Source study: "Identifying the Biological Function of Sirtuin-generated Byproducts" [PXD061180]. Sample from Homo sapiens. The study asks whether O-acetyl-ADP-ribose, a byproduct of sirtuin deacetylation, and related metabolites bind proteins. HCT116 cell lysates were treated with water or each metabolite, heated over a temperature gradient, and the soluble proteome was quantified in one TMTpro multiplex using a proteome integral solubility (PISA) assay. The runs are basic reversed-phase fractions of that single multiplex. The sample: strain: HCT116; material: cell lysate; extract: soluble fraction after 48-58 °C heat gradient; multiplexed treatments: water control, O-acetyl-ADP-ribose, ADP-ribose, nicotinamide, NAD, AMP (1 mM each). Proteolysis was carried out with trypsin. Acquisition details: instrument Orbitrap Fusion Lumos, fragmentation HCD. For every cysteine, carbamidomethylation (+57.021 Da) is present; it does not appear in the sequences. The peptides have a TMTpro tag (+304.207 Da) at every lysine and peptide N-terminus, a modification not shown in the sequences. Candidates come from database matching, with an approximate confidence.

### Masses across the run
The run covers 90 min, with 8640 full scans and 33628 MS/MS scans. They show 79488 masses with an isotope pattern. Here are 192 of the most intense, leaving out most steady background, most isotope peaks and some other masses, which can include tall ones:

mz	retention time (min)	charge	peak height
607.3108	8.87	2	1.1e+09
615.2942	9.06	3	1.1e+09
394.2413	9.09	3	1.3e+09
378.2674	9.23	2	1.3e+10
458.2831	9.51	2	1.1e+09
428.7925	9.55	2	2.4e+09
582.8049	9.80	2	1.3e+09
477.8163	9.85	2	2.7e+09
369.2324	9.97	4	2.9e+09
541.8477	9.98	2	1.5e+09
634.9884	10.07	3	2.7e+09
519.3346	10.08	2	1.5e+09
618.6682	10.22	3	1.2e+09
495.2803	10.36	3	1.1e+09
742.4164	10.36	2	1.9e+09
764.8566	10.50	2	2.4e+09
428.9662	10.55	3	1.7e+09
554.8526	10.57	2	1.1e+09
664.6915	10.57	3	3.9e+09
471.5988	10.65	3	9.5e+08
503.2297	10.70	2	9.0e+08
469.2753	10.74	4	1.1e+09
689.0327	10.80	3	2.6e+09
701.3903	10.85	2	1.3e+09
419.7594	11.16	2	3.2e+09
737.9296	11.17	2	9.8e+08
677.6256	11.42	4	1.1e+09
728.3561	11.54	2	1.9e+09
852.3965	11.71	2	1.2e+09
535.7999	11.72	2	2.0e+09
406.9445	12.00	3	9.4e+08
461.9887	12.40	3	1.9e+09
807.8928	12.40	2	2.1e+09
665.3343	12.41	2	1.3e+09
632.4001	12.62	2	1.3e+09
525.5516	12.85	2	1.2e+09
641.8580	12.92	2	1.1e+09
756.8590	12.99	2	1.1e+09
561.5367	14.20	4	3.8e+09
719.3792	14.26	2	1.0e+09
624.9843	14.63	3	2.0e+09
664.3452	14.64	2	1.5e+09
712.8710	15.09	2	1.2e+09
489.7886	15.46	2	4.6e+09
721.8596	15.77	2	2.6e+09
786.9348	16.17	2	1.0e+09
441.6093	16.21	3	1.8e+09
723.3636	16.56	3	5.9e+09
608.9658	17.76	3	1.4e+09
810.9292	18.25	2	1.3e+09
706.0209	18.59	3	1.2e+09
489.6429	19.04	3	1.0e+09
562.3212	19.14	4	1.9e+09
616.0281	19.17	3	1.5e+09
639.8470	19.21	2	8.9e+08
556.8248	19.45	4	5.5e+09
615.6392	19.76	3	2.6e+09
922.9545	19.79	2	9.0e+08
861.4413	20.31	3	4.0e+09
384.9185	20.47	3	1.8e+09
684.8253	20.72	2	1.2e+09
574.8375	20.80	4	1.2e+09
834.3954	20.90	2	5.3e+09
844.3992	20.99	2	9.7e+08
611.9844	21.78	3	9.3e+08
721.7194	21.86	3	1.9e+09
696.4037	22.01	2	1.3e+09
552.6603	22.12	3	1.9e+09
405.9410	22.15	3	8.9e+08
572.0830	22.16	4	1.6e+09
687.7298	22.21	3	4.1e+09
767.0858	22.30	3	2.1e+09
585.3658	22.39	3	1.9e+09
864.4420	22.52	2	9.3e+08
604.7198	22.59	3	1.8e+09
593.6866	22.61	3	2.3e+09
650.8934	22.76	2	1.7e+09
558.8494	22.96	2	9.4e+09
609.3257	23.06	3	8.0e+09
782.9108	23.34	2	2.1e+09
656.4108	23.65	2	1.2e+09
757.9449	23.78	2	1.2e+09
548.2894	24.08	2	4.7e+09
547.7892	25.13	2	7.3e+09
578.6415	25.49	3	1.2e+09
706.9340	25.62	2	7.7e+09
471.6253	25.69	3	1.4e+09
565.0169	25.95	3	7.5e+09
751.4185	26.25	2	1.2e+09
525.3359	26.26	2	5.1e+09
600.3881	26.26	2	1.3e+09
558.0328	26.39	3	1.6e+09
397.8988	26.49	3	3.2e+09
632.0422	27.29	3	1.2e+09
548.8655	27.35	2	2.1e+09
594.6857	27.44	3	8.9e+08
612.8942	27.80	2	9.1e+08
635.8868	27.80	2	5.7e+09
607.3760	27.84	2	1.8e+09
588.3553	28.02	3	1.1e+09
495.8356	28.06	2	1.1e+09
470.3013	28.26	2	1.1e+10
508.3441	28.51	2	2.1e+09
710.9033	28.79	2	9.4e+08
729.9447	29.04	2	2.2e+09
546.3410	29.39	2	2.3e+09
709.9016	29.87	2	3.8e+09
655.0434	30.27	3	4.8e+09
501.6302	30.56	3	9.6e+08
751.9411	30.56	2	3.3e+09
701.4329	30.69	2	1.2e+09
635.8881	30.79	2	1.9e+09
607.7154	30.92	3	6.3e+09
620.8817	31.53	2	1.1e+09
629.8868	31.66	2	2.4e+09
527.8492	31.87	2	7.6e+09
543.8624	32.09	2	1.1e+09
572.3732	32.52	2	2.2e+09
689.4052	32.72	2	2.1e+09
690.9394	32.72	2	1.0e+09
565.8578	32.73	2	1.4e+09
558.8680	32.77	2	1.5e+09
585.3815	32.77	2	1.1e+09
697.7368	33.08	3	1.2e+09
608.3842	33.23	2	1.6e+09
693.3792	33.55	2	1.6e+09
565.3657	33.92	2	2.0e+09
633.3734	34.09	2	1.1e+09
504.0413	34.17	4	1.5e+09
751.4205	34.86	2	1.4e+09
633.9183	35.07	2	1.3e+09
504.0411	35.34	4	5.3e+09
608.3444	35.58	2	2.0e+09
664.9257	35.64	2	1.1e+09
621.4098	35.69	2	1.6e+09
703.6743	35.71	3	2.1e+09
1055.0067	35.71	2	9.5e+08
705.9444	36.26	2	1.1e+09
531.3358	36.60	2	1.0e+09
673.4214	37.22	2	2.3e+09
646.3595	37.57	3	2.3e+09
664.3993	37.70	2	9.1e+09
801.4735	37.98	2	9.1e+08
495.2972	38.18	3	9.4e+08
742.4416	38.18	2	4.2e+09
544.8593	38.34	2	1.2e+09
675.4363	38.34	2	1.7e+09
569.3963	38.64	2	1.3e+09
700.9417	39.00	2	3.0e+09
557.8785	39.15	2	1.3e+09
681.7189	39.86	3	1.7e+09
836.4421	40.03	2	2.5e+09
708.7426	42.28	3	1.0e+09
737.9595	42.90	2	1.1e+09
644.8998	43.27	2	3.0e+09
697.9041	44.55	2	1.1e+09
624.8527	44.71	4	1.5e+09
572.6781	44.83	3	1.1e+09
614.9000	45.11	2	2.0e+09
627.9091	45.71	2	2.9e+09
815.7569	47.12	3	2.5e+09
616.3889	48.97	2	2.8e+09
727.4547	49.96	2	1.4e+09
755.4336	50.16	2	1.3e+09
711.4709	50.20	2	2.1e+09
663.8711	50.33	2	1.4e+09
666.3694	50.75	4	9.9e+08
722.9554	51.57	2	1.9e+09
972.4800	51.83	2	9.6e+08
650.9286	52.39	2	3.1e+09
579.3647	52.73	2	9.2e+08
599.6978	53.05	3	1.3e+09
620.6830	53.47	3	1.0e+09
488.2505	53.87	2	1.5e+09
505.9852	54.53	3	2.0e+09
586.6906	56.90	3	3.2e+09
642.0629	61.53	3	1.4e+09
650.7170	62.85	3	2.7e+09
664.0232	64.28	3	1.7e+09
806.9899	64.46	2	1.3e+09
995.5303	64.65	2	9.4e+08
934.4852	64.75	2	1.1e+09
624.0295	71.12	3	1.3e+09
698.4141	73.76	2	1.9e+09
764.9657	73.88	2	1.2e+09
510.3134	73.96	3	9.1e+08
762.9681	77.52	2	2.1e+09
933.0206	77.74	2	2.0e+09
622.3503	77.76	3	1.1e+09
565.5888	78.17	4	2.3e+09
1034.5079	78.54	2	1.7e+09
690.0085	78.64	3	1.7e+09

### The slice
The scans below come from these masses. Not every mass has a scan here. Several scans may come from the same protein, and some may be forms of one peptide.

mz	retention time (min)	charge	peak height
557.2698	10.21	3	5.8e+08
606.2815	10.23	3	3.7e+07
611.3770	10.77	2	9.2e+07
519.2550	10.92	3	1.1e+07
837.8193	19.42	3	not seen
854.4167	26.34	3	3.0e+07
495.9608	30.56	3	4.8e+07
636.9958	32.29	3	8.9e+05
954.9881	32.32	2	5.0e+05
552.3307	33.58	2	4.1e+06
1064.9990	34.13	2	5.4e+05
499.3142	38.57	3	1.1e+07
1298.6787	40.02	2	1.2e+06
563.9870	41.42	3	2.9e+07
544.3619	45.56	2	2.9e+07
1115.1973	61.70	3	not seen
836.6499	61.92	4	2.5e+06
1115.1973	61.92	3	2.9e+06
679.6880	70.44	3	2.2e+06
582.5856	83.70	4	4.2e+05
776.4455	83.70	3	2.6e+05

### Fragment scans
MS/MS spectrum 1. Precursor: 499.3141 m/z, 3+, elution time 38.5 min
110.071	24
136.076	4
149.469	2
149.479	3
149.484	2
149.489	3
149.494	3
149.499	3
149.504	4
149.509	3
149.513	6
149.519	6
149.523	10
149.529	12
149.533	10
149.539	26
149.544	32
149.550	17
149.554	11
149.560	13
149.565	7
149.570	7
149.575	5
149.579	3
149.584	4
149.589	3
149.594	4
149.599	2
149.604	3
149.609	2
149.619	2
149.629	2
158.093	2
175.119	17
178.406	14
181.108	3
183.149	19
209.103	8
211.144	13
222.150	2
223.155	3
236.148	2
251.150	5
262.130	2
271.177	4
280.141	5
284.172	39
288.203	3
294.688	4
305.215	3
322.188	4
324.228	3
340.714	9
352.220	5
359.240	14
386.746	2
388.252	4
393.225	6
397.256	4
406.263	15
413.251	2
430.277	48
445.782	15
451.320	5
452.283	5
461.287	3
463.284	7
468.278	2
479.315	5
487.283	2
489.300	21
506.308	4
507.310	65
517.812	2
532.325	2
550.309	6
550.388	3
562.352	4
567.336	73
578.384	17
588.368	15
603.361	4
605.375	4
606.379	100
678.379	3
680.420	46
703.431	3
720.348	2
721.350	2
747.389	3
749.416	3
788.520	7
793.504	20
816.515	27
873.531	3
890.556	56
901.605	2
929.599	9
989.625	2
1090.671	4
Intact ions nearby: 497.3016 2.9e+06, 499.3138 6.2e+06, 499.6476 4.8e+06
Peptide candidates:
1) TTVPLLHAAIR - 0.99
From: Sorbitol dehydrogenase (SORD, Q00796)
Peak annotations: 110.071 is imm H, 158.093 is y1-NH3, 175.119 is y1, 181.108 is int. HA-CO, 183.149 is int. PL-CO, 209.103 is int. HA, 211.144 is int. PL, 223.155 is int. LH-CO, 251.150 is int. LH, 271.177 is y2-NH3, 280.141 is int. HAA, 284.172 is y5++, 288.203 is y2, 305.215 is intact tag, 322.188 is int. LHA, 324.228 is int. PLL, 340.714 is y6++, 359.240 is y3, 393.225 is int. LHAA, 397.256 is y7++, 406.263 is b1, 413.251 is y4-NH3, 430.277 is y4, 445.782 is y8++, 461.287 is int. PLLH, 479.315 is a2, 489.300 is b2-H2O, 507.310 is b2, 532.325 is int. PLLHA, 550.309 is y5-NH3, 567.336 is y5, 578.384 is a3, 588.368 is b3-H2O, 603.361 is int. PLLHAA, 606.379 is b3, 680.420 is y6, 703.431 is b4, 788.520 is a5, 793.504 is y7, 816.515 is b5, 873.531 is y8-NH3, 890.556 is y8, 901.605 is a6, 929.599 is b6, 989.625 is y9, 1090.671 is y10

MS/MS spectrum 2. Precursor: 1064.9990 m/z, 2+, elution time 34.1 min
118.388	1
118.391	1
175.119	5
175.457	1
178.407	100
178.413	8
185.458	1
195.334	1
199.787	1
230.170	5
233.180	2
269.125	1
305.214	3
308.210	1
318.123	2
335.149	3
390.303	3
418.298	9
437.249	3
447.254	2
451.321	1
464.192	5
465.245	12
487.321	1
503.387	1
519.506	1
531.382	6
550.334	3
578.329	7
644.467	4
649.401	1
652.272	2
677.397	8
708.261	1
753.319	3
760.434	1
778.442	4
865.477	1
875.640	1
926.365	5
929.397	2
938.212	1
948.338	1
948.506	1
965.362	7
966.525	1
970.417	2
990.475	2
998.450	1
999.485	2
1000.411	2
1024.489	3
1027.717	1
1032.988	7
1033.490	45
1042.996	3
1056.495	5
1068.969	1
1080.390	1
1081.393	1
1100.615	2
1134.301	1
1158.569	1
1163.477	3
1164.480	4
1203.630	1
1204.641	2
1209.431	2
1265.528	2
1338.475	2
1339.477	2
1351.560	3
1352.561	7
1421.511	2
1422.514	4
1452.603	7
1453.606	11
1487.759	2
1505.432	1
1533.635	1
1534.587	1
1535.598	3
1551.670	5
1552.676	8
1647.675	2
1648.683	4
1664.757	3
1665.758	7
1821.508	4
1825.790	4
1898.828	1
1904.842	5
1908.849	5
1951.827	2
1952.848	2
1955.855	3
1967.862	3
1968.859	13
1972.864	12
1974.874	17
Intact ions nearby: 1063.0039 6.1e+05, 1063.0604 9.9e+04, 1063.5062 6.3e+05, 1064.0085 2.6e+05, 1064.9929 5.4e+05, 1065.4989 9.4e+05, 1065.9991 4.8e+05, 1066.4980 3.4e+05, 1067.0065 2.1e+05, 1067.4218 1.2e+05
Peptide candidates:
1) LLLM(ox)EEDQEEDECR - 0.90
From: Tetratricopeptide repeat protein 12 (TTC12, Q9H892)
Peak annotations: 175.119 is y1, 305.214 is intact tag, 318.123 is y2-NH3, 335.149 is y2, 390.303 is a1, 418.298 is b1, 464.192 is y3, 503.387 is a2, 531.382 is b2, 644.467 is b3, 708.261 is y5, 948.338 is y7-NH3, 965.362 is y7, 1032.988 is precursor-CH4SO++, 1080.390 is y8, 1081.393 is y8 13C, 1100.615 is b7-CH4SO, 1209.431 is y9, 1338.475 is y10, 1339.477 is y10 13C, 1421.511 is y11-CH4SO, 1534.587 is y12-CH4SO, 1647.675 is y13-CH4SO

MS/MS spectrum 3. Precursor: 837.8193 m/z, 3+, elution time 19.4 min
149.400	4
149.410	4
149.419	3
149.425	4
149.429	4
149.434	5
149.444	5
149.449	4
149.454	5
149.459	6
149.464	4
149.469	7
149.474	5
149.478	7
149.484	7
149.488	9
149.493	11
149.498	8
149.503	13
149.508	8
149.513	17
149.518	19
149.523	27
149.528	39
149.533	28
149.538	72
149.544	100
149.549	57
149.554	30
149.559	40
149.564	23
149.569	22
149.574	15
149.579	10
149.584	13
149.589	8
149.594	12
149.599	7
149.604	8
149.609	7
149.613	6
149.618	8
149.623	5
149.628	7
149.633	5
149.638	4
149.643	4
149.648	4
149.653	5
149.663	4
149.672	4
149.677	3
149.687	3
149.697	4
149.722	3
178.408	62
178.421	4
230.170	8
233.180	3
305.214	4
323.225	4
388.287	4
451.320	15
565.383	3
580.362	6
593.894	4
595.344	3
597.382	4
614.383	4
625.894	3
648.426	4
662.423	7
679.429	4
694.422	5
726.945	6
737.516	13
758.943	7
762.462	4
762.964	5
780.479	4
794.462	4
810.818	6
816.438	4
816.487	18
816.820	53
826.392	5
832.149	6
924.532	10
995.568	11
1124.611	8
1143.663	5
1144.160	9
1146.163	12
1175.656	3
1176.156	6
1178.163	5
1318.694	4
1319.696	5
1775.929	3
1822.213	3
Peptide candidates:
1) KPM(ox)VLGHEASGTVEK - 0.90
From: Sorbitol dehydrogenase (SORD, Q00796)
Peak annotations: 305.214 is intact tag, 451.320 is y1, 580.362 is y2, 597.382 is b5++, 625.894 is b6++, 679.429 is y3, 694.422 is b7++, 737.516 is b1, 758.943 is b8++, 762.462 is y4-H2O, 780.479 is y4, 794.462 is b9++, 816.487 is precursor-CH4SO+++, 832.149 is precursor-NH3+++, 924.532 is y6, 995.568 is y7, 1124.611 is y8, 1318.694 is y10, 1319.696 is y10 13C

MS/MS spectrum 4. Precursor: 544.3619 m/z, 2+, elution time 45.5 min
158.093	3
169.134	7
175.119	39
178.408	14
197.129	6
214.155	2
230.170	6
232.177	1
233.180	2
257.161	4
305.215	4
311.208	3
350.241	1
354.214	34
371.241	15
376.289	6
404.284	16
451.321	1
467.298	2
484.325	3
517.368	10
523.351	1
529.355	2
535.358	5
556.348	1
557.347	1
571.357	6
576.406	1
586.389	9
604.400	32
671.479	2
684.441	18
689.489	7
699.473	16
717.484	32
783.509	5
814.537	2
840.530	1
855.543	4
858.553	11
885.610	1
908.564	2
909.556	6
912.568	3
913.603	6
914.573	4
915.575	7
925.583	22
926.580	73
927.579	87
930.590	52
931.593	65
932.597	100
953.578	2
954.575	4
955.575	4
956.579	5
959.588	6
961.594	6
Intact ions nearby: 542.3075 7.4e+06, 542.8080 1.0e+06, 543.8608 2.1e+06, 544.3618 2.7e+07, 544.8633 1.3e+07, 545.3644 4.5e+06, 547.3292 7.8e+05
Peptide candidates:
1) VLSIPVR - 0.50
2) VLSLPVR - 0.50
From: Endonuclease domain-containing 1 protein (ENDOD1, O94919) (or a close relative)
Peak annotations (first sequence): 158.093 is y1-NH3, 175.119 is y1, 257.161 is y2-NH3, 305.215 is intact tag, 354.214 is y3-NH3, 371.241 is y3, 376.289 is a1, 404.284 is b1, 467.298 is y4-NH3, 484.325 is y4, 517.368 is b2, 535.358 is precursor-H2O++, 571.357 is y5, 576.406 is a3, 586.389 is b3-H2O, 604.400 is b3, 684.441 is y6, 689.489 is a4, 699.473 is b4-H2O, 717.484 is b4, 814.537 is b5, 885.610 is a6, 913.603 is b6

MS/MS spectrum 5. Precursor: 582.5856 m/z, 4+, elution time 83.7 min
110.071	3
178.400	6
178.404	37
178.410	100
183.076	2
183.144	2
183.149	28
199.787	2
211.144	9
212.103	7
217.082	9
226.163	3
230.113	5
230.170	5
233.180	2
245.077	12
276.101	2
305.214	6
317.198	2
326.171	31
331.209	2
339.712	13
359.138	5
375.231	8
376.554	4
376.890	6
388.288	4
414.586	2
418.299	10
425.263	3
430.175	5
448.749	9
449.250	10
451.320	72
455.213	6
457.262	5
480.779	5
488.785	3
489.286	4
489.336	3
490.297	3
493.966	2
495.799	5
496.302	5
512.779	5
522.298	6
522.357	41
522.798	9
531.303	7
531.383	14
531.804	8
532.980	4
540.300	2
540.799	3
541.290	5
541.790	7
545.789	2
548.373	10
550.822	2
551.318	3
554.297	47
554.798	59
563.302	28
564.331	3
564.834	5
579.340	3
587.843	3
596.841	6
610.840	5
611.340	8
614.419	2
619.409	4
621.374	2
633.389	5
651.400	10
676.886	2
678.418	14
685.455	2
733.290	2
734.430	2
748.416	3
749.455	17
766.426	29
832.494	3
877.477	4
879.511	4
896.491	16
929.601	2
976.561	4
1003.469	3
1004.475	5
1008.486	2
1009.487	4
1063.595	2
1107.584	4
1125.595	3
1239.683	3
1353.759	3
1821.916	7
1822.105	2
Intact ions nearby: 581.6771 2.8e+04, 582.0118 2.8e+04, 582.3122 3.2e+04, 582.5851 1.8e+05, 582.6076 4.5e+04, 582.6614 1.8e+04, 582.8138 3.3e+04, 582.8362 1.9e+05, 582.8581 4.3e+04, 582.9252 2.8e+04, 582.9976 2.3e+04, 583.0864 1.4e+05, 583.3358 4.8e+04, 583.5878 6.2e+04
Peptide candidates:
1) LIM(ox)AM(ox)QTLIPIDEAK - 0.99
From: Importin-4 (IPO4, Q8TEX9)
Peak annotations: 226.163 is y1++, 305.214 is intact tag, 317.198 is y3-H2O++, 326.171 is int. PID, 418.299 is b1, 451.320 is y1, 455.213 is int. PIDE, 488.785 is y6++, 522.357 is y2, 531.383 is b2, 614.419 is b3-CH4SO, 633.389 is y3-H2O, 651.400 is y3, 678.418 is b3, 685.455 is b4-CH4SO, 748.416 is y4-H2O, 749.455 is b4, 766.426 is y4, 832.494 is b5-CH4SO, 879.511 is y5, 896.491 is b5, 976.561 is y6, 1107.584 is b7-H2O, 1125.595 is b7

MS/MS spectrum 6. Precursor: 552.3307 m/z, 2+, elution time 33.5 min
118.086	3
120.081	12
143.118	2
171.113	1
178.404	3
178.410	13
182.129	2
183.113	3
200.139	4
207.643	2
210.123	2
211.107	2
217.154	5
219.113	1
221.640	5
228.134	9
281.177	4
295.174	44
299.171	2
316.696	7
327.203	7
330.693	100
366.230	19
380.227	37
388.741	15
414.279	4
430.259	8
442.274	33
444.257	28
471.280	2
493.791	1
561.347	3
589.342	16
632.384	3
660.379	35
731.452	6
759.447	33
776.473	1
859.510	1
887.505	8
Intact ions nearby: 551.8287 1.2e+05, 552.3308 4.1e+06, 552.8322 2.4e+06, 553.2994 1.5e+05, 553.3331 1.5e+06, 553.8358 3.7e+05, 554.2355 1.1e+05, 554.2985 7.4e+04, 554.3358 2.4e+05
Peptide candidates:
1) HFAVQVV - 0.99
From: Importin-4 (IPO4, Q8TEX9)
Peak annotations: 118.086 is y1, 120.081 is imm F, 143.118 is int. AV-CO, 171.113 is int. AV, 200.139 is int. VQ-CO, 217.154 is y2, 219.113 is int. FA, 228.134 is int. VQ, 299.171 is int. AVQ, 327.203 is y3-H2O, 380.227 is b4++, 414.279 is a1, 442.274 is b1, 444.257 is b5++, 493.791 is b6++, 561.347 is a2, 589.342 is b2, 632.384 is a3, 660.379 is b3, 731.452 is a4, 759.447 is b4, 859.510 is a5, 887.505 is b5

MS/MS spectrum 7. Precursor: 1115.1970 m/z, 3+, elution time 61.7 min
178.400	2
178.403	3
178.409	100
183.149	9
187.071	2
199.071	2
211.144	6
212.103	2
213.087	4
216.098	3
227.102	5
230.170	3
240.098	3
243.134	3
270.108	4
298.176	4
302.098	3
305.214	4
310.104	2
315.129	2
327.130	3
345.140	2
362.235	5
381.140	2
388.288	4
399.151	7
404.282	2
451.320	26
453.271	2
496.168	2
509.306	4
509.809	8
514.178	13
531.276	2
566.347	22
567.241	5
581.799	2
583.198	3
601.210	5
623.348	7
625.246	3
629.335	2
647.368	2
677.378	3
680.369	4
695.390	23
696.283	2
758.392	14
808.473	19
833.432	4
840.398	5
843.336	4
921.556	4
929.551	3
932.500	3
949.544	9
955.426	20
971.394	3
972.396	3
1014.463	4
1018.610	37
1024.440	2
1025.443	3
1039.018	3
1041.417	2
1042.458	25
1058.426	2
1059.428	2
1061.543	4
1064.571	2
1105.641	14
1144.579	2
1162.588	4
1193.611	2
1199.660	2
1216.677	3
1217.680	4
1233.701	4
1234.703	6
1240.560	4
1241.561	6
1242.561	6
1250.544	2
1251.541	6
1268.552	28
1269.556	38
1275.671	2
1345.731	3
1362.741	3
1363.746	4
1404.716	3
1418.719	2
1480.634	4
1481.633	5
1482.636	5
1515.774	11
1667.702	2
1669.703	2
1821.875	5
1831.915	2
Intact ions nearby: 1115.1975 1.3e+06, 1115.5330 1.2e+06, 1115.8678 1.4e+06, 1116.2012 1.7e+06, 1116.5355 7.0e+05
Peptide candidates:
1) GFNGCDSPEPDGEDSLEQSPLLEDK - 0.99
From: Myocyte-specific enhancer factor 2D (MEF2D, Q14814)
Peak annotations: 183.149 is int. PL-CO, 187.071 is int. GE, 211.144 is int. PL, 213.087 is int. PD, 216.098 is int. QS, 227.102 is int. PE, 243.134 is int. LE, 270.108 is int. PDG, 298.176 is int. SPL, 302.098 is int. DGE, 305.214 is intact tag, 327.130 is int. EQS-H2O, 345.140 is int. EQS, 362.235 is b1, 399.151 is int. EPDG, 451.320 is y1, 453.271 is int. PLLE, 509.306 is b2, 509.809 is y6++, 514.178 is int. PDGED, 566.347 is y2, 601.210 is int. PDGEDS, 623.348 is b3, 625.246 is int. PEPDGE, 677.378 is y3-H2O, 680.369 is b4, 695.390 is y3, 808.473 is y4, 840.398 is b5, 921.556 is y5, 955.426 is b6, 1014.463 is a7, 1018.610 is y6, 1024.440 is b7-H2O, 1042.458 is b7, 1105.641 is y7, 1216.677 is y8-NH3, 1217.680 is y8-NH3 13C, 1233.701 is y8, 1234.703 is y8 13C, 1240.560 is a9, 1250.544 is b9-H2O, 1268.552 is b9, 1269.556 is b9 13C, 1362.741 is y9, 1363.746 is y9 13C, 1480.634 is b11, 1481.633 is b11 13C, 1482.636 is b11 13C2

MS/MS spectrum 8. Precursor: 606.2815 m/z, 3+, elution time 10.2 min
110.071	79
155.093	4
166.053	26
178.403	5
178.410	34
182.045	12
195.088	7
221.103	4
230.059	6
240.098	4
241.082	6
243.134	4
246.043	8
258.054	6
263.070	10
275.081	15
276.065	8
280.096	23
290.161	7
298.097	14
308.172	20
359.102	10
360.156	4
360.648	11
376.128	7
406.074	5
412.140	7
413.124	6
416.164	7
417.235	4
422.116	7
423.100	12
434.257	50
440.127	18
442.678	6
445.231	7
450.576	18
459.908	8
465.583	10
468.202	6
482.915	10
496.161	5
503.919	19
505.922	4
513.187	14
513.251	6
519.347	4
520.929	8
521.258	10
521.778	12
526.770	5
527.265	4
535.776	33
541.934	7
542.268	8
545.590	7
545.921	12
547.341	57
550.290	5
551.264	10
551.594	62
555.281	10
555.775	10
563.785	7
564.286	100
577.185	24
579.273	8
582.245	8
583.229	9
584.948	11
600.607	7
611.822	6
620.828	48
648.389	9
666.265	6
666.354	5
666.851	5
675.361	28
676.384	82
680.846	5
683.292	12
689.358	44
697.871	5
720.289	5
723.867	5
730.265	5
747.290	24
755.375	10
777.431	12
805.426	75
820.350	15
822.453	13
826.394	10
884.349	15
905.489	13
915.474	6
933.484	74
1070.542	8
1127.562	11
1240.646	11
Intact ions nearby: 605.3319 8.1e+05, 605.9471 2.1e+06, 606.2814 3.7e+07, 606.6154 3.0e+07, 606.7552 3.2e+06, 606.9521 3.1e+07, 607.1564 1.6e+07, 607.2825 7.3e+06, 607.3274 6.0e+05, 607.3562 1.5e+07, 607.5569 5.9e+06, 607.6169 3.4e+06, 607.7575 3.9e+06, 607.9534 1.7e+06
Peptide candidates:
1) ELEEQHGIHCNM(ox) - 0.99
From: Transaldolase (TALDO1, P37837)
Peak annotations: 110.071 is imm H, 166.053 is y1, 195.088 is int. HG, 243.134 is int. LE, 263.070 is y2-NH3, 275.081 is int. CN, 280.096 is y2, 298.097 is int. HC, 308.172 is int. HGI, 376.128 is y3-CH4SO, 412.140 is int. HCN, 422.116 is y3-H2O, 423.100 is y3-NH3, 434.257 is b1, 440.127 is y3, 442.678 is y7++, 445.231 is int. HGIH, 468.202 is int. GIHC, 513.187 is y4-CH4SO, 519.347 is a2, 526.770 is b6-H2O++, 527.265 is b6-NH3++, 535.776 is b6++, 547.341 is b2, 555.281 is b7-H2O++, 555.775 is b7-NH3++, 564.286 is b7++, 577.185 is y4, 584.948 is precursor-CH4SO+++, 600.607 is precursor-NH3+++, 611.822 is b8-H2O++, 620.828 is b8++, 648.389 is a3, 676.384 is b3, 680.846 is b9-NH3++, 683.292 is y11-H2O++, 689.358 is b9++, 730.265 is y6-NH3, 747.290 is y6, 777.431 is a4, 805.426 is b4, 820.350 is y7-CH4SO, 826.394 is b11++, 884.349 is y7, 905.489 is a5, 915.474 is b5-H2O, 933.484 is b5, 1070.542 is b6, 1127.562 is b7, 1240.646 is b8

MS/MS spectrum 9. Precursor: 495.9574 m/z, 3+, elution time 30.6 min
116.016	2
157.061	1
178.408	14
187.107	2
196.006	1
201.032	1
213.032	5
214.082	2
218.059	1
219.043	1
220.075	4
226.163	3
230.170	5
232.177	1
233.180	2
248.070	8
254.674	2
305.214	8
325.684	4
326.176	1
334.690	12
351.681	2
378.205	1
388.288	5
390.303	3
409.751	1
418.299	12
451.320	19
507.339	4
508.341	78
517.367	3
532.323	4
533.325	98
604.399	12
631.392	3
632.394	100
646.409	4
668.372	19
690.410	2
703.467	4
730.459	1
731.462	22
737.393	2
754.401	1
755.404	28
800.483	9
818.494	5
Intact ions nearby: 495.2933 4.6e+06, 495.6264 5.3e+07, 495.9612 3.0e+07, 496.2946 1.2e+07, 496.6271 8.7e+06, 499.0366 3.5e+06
Peptide candidates:
1) LDVVSCGK - 0.99
From: ATP-dependent RNA helicase DHX8 (DHX8, Q14562)
Peak annotations: 187.107 is int. VS, 218.059 is int. CG, 220.075 is int. SC-CO, 226.163 is y1++, 248.070 is int. SC, 254.674 is y2++, 305.214 is intact tag, 326.176 is y3-NH3++, 334.690 is y3++, 378.205 is y4++, 390.303 is a1, 418.299 is b1, 451.320 is y1, 508.341 is y2, 533.325 is b2, 604.399 is a3, 632.394 is b3, 668.372 is y3, 703.467 is a4, 731.462 is b4, 737.393 is y4-H2O, 755.404 is y4, 800.483 is b5-H2O, 818.494 is b5

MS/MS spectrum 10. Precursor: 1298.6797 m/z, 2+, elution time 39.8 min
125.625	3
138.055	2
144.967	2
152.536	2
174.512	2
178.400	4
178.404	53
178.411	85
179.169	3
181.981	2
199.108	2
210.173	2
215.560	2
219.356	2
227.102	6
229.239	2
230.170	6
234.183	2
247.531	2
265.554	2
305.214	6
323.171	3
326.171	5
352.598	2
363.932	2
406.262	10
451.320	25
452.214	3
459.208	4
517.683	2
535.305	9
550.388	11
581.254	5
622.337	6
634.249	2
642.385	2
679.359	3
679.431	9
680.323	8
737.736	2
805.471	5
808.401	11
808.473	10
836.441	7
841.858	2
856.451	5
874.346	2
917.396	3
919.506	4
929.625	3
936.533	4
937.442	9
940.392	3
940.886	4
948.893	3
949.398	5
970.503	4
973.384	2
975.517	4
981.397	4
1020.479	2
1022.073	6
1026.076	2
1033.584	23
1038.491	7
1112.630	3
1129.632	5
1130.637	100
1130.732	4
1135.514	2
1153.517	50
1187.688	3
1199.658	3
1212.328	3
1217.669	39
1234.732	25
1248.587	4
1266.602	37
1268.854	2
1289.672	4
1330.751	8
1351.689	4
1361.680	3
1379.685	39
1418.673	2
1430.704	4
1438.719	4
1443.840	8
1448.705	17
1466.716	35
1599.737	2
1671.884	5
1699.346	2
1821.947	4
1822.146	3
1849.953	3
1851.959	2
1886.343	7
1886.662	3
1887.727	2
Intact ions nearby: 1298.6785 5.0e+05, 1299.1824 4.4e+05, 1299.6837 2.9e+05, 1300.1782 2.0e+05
Peptide candidates:
1) TESGEETDLISPPQEEVK - 0.99
From: Trans-Golgi network integral membrane protein 2 (TGOLN2, O43493)
Peak annotations: 305.214 is intact tag, 323.171 is int. PPQ, 406.262 is b1, 451.320 is y1, 452.214 is int. PPQE, 459.208 is int. ETDL, 535.305 is b2, 550.388 is y2, 581.254 is int. PPQEE, 622.337 is b3, 679.359 is b4, 679.431 is y3, 680.323 is int. PPQEEV, 808.401 is b5, 808.473 is y4, 919.506 is y5-NH3, 936.533 is y5, 937.442 is b6, 1020.479 is b7-H2O, 1033.584 is y6, 1038.491 is b7, 1112.630 is y7-H2O, 1130.637 is y7, 1135.514 is b8-H2O, 1153.517 is b8, 1199.658 is y8-H2O, 1217.669 is y8, 1248.587 is b9-H2O, 1266.602 is b9, 1289.672 is precursor-H2O++, 1330.751 is y9, 1351.689 is a10, 1361.680 is b10-H2O, 1379.685 is b10, 1438.719 is a11, 1443.840 is y10, 1448.705 is b11-H2O, 1466.716 is b11

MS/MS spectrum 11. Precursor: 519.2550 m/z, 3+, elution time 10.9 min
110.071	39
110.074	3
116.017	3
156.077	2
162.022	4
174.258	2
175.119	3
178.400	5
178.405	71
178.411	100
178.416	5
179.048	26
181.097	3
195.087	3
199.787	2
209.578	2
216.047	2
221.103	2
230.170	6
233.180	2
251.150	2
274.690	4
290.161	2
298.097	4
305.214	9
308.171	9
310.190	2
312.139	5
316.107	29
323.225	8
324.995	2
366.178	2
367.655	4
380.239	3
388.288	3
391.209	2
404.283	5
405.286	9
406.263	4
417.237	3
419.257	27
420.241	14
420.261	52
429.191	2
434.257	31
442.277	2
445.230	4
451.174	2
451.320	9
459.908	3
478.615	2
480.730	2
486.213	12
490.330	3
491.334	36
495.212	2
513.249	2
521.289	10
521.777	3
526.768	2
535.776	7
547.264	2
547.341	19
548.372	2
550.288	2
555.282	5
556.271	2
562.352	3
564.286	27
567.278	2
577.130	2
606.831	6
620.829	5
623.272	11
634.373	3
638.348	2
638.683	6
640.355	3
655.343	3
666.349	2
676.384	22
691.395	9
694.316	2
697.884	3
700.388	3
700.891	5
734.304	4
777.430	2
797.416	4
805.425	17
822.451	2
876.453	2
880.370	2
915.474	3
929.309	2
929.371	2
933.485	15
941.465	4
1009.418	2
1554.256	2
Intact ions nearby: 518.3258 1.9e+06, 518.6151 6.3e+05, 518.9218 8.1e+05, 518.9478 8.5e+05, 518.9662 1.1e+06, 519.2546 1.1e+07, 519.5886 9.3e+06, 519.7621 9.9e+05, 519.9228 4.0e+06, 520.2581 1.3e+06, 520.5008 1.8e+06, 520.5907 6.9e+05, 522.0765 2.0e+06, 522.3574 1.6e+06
Compared with scan 8, this peptide measures about 261.08 Da lighter. The peaks in common include scan 8's b1, b2, b3, b4, b5, b6++, b7++ and b8++. Shifted by that mass, divided by the ion's charge: scan 8's y3 to 179.048 (y1 here), y4 to 316.107 (y2 here), y6 to 486.213 (y4 here), y7 to 623.272 (y5 here), y7++ to 312.139 (y5++ here).
Peptide candidates:
1) ELEEQHGIHC - 0.99
From: Transaldolase (TALDO1, P37837)
Peak annotations: 110.071 is imm H, 179.048 is y1, 298.097 is y2-H2O, 305.214 is intact tag, 308.171 is int. HGI, 312.139 is y5++, 316.107 is y2, 367.655 is y6-NH3++, 406.263 is a1, 429.191 is y3, 434.257 is b1, 445.230 is int. HGIH, 486.213 is y4, 513.249 is precursor-H2O+++, 526.768 is b6-H2O++, 535.776 is b6++, 547.341 is b2, 555.282 is b7-H2O++, 564.286 is b7++, 620.829 is b8++, 623.272 is y5, 676.384 is b3, 734.304 is y6-NH3, 777.430 is a4, 805.425 is b4, 880.370 is y7, 915.474 is b5-H2O, 933.485 is b5, 1009.418 is y8

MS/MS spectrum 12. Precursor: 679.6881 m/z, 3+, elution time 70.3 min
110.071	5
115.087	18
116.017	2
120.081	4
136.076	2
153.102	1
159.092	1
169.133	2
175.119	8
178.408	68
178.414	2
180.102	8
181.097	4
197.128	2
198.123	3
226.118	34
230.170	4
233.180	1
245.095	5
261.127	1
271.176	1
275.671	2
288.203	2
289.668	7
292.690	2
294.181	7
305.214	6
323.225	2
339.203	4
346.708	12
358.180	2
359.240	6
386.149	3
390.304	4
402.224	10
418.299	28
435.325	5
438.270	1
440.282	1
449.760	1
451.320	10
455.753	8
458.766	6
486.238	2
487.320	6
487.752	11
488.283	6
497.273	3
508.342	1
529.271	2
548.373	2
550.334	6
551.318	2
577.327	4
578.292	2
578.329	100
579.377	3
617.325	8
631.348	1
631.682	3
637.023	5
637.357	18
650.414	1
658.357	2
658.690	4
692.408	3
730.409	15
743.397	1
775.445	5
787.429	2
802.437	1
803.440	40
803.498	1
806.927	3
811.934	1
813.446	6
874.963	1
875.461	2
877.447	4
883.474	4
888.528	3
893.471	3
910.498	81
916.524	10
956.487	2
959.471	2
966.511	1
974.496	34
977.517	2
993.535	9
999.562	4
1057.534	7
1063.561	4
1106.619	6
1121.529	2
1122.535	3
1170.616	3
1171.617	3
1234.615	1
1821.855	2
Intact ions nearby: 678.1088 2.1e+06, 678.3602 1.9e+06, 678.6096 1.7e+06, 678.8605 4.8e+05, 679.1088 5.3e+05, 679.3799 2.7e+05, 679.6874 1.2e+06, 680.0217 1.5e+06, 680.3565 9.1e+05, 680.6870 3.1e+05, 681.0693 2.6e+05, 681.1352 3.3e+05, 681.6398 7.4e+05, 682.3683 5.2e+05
Peptide candidates:
1) LCPQLM(ox)PM(ox)LEEALR - 0.99
From: Importin-4 (IPO4, Q8TEX9)
Peak annotations: 175.119 is y1, 271.176 is y2-NH3, 288.203 is y2, 305.214 is intact tag, 339.203 is int. PQL, 358.180 is int. LM(ox)P, 359.240 is y3, 386.149 is int. CPQ, 390.304 is a1, 418.299 is b1, 455.753 is y8-CH4SO++, 486.238 is int. PQLM(ox), 487.752 is y8++, 488.283 is y4, 550.334 is a2, 578.329 is b2, 617.325 is y5, 658.357 is precursor-CH4SO+++, 658.690 is precursor-CH4SO+++ 13C, 730.409 is y6, 775.445 is a4, 803.440 is b4, 813.446 is y7-CH4SO, 877.447 is y7, 888.528 is a5, 910.498 is y8-CH4SO, 916.524 is b5, 956.487 is y8-H2O, 974.496 is y8, 999.562 is b6-CH4SO, 1057.534 is y9-CH4SO, 1063.561 is b6, 1121.529 is y9, 1170.616 is y10-CH4SO, 1171.617 is y10-CH4SO 13C, 1234.615 is y10

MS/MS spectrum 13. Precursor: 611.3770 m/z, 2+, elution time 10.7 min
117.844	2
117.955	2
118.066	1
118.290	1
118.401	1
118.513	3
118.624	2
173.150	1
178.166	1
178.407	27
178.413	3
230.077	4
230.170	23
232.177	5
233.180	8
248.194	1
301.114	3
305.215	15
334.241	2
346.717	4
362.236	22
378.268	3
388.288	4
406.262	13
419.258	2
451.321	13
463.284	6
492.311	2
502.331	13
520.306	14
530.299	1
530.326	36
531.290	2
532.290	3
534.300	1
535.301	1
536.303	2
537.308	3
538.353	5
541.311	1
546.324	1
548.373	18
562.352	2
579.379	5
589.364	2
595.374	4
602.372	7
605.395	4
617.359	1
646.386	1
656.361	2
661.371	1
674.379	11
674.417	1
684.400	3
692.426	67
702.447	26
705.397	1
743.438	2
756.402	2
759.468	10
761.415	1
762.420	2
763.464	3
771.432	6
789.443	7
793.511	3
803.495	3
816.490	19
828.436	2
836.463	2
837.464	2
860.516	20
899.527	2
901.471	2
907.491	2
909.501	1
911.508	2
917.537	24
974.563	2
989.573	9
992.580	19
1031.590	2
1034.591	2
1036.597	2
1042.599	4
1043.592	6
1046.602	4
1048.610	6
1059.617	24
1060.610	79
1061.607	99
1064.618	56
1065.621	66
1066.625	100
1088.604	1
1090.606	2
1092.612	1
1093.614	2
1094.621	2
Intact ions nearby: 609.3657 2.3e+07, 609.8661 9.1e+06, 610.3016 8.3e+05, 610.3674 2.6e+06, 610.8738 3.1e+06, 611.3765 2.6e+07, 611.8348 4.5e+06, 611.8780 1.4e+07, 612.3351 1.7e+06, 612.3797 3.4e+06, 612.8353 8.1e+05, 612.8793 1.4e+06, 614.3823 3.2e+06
Peptide candidates:
1) TGGPGPK - 0.99
From: Isobutyryl-CoA dehydrogenase, mitochondrial (ACAD8, Q9UKU7)
Peak annotations: 305.215 is intact tag, 378.268 is a1, 406.262 is b1, 451.321 is y1, 463.284 is b2, 492.311 is a3, 520.306 is b3, 548.373 is y2, 589.364 is a4, 602.372 is precursor-H2O++, 605.395 is y3, 617.359 is b4, 646.386 is a5, 674.379 is b5, 702.447 is y4, 743.438 is a6, 759.468 is y5, 771.432 is b6, 816.490 is y6

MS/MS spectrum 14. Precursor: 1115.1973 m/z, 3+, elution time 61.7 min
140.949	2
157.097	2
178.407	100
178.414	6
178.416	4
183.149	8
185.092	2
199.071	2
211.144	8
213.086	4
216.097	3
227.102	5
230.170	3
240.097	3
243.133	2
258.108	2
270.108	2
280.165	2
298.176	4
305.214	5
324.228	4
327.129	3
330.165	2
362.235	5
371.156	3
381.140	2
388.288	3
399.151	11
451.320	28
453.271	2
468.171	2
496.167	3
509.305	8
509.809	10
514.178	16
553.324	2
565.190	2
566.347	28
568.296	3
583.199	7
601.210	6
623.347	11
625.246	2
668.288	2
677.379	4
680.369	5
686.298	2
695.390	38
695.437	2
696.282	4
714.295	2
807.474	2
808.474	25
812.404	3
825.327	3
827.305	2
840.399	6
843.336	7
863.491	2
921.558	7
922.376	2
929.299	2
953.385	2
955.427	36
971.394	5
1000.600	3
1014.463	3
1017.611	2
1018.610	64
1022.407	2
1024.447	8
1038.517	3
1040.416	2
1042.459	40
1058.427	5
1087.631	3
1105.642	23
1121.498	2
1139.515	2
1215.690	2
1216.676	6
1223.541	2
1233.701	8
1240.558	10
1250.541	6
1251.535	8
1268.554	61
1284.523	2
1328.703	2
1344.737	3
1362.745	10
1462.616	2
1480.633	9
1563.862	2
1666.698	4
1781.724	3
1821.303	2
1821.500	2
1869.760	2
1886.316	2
Same precursor as scan 7 and at about the same time. Shared peaks include that scan's y3, y4, y5, y6, y6++, y7, y8 and y9.
Peptide candidates:
1) GFNGCDSPEPDGEDSLEQSPLLEDK - 0.99
From: Myocyte-specific enhancer factor 2D (MEF2D, Q14814)
Peak annotations: 157.097 is int. SP-CO, 183.149 is int. PL-CO, 185.092 is int. SP, 211.144 is int. PL, 213.086 is int. PD, 216.097 is int. QS, 227.102 is int. PE, 240.097 is int. EQ-H2O, 243.133 is int. LE, 258.108 is int. EQ, 270.108 is int. PDG, 280.165 is int. SPL-H2O, 298.176 is int. SPL, 305.214 is intact tag, 324.228 is int. PLL, 330.165 is int. SLE, 362.235 is b1, 399.151 is int. EPDG, 451.320 is y1, 453.271 is int. PLLE, 509.305 is b2, 509.809 is y6++, 514.178 is int. PDGED, 553.324 is y7++, 566.347 is y2, 568.296 is int. PLLED, 601.210 is int. PDGEDS, 623.347 is b3, 625.246 is int. PEPDGE, 677.379 is y3-H2O, 680.369 is b4, 695.390 is y3, 808.474 is y4, 812.404 is a5, 840.399 is b5, 921.558 is y5, 955.427 is b6, 1000.600 is y6-H2O, 1014.463 is a7, 1018.610 is y6, 1024.447 is b7-H2O, 1038.517 is y16++, 1042.459 is b7, 1087.631 is y7-H2O, 1105.642 is y7, 1121.498 is b8-H2O, 1139.515 is b8, 1215.690 is y8-H2O, 1216.676 is y8-NH3, 1233.701 is y8, 1240.558 is a9, 1250.541 is b9-H2O, 1251.535 is b9-NH3, 1268.554 is b9, 1344.737 is y9-H2O, 1362.745 is y9, 1462.616 is b11-H2O, 1480.633 is b11, 1666.698 is b13, 1781.724 is b14

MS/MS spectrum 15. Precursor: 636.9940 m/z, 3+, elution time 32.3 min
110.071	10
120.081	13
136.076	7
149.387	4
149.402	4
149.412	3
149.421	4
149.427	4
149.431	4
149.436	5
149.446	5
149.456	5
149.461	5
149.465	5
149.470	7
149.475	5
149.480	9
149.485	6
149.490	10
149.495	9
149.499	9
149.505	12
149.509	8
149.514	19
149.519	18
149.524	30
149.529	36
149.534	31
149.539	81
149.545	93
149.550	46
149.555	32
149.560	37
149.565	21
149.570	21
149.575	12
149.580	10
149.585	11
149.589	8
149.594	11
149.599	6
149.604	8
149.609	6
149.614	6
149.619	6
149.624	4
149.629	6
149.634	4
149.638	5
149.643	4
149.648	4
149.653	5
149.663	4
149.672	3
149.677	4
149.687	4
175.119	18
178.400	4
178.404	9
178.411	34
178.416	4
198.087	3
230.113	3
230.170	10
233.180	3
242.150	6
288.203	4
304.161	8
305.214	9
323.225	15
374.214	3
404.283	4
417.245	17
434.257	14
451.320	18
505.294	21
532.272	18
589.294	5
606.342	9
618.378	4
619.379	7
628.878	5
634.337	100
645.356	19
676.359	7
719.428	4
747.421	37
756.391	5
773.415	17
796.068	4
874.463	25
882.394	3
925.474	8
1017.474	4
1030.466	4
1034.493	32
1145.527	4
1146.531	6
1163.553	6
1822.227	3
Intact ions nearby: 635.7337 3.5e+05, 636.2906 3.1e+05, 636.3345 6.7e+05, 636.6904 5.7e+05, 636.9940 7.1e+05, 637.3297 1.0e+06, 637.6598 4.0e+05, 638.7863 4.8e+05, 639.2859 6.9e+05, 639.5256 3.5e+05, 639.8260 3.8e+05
Peptide candidates:
1) EAELQCTQLDLER - 0.99
From: Tripartite motif-containing protein 16 (TRIM16, O95361)
Peak annotations: 175.119 is y1, 304.161 is y2, 305.214 is intact tag, 417.245 is y3, 434.257 is b1, 505.294 is b2, 532.272 is y4, 606.342 is a3, 634.337 is b3, 645.356 is y5, 719.428 is a4, 747.421 is b4, 756.391 is y6-NH3, 773.415 is y6, 874.463 is y7, 1017.474 is y8-NH3, 1034.493 is y8, 1145.527 is y9-NH3

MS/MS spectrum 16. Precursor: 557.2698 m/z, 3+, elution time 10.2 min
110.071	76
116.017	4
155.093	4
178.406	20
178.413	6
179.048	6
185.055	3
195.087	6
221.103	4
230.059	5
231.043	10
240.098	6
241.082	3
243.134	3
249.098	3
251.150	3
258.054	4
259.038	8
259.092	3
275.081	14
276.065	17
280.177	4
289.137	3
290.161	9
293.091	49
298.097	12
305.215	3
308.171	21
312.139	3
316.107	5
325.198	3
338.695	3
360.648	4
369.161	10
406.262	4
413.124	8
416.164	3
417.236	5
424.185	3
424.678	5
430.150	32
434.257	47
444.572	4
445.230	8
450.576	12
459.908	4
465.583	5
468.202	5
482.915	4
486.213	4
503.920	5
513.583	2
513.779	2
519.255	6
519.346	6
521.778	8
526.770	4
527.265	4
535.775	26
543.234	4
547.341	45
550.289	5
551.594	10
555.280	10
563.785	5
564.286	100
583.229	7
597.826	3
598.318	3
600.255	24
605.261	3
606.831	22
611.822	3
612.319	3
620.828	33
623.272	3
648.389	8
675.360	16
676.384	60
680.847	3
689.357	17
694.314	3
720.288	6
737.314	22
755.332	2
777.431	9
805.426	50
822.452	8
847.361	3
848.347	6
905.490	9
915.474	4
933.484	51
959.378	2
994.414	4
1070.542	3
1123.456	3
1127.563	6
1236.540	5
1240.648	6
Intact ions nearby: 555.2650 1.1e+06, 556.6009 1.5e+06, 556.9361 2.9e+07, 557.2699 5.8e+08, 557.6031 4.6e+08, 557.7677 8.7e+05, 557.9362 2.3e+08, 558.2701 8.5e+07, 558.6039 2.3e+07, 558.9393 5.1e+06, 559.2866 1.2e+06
Compared with scan 11, the neutral mass is about 114.04 Da heavier. Recurring here: that scan's b1, b2, b3, b4, b5, b6++, b7++ and b8++. Shifted by that mass: scan 11's y1 to 293.091 (y2 here), y2 to 430.150 (y3 here), y3 to 543.234 (y4 here), y4 to 600.255 (y5 here), y5 to 737.314 (y6 here).
Peptide candidates:
1) ELEEQHGIHCN - 0.99
From: Transaldolase (TALDO1, P37837)
Peak annotations: 110.071 is imm H, 195.087 is int. HG, 241.082 is int. EE-H2O, 243.134 is int. LE, 251.150 is int. IH, 259.092 is int. EE, 275.081 is y2-H2O, 276.065 is y2-NH3, 293.091 is y2, 298.097 is int. HC, 305.215 is intact tag, 308.171 is int. HGI, 360.648 is y6-NH3++, 369.161 is y6++, 406.262 is a1, 413.124 is y3-NH3, 424.678 is y7-NH3++, 430.150 is y3, 434.257 is b1, 445.230 is int. HGIH, 468.202 is int. GIHC, 519.346 is a2, 526.770 is b6-H2O++, 527.265 is b6-NH3++, 535.775 is b6++, 543.234 is y4, 547.341 is b2, 551.594 is precursor-NH3+++, 555.280 is b7-H2O++, 564.286 is b7++, 583.229 is y5-NH3, 600.255 is y5, 611.822 is b8-H2O++, 612.319 is b8-NH3++, 620.828 is b8++, 648.389 is a3, 676.384 is b3, 680.847 is b9-NH3++, 689.357 is b9++, 720.288 is y6-NH3, 737.314 is y6, 777.431 is a4, 805.426 is b4, 848.347 is y7-NH3, 905.490 is a5, 915.474 is b5-H2O, 933.484 is b5, 994.414 is y8, 1070.542 is b6, 1123.456 is y9, 1127.563 is b7, 1236.540 is y10, 1240.648 is b8

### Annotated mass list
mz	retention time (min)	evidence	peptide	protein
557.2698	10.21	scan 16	ELEEQHGIHCN	TALDO1
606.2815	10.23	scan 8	ELEEQHGIHCNM(ox)	TALDO1
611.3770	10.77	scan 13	TGGPGPK	ACAD8
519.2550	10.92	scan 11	ELEEQHGIHC	TALDO1
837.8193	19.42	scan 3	KPM(ox)VLGHEASGTVEK	SORD
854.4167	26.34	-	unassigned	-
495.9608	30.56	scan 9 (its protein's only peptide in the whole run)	LDVVSCGK	DHX8 (rests on one peptide)
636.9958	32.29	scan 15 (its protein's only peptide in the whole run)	EAELQCTQLDLER	TRIM16 (rests on one peptide)
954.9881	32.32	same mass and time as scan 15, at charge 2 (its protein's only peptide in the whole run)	EAELQCTQLDLER	TRIM16 (rests on one peptide)
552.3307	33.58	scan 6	HFAVQVV	IPO4
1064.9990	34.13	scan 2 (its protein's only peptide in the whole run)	LLLM(ox)EEDQEEDECR	TTC12 (rests on one peptide)
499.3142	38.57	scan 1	TTVPLLHAAIR	SORD
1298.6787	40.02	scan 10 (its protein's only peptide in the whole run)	TESGEETDLISPPQEEVK	TGOLN2 (rests on one peptide)
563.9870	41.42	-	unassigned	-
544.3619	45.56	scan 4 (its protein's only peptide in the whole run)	VLSIPVR (I or L uncertain)	ENDOD1 (or a close relative) (rests on one peptide)
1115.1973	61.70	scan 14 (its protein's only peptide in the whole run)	GFNGCDSPEPDGEDSLEQSPLLEDK	MEF2D (rests on one peptide)
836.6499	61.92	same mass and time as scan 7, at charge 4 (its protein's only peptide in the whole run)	GFNGCDSPEPDGEDSLEQSPLLEDK	MEF2D (rests on one peptide)
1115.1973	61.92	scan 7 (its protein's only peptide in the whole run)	GFNGCDSPEPDGEDSLEQSPLLEDK	MEF2D (rests on one peptide)
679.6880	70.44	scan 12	LCPQLM(ox)PM(ox)LEEALR	IPO4
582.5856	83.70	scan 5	LIM(ox)AM(ox)QTLIPIDEAK	IPO4
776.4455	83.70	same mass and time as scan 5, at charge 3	LIM(ox)AM(ox)QTLIPIDEAK	IPO4

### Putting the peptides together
- Scans 1 and 3: 2 peptides of Sorbitol dehydrogenase (SORD, Q00796). These scans cover residues 64-78 and 280-290 of its 357 residues.
- Scans 5, 6 and 12: 3 peptides of Importin-4 (IPO4, Q8TEX9). These scans cover residues 206-220, 331-337 and 349-362 of its 1081 residues.
- Scans 8, 11 and 16: 3 peptides of Transaldolase (TALDO1, P37837). These scans cover residues 155-166 of its 337 residues.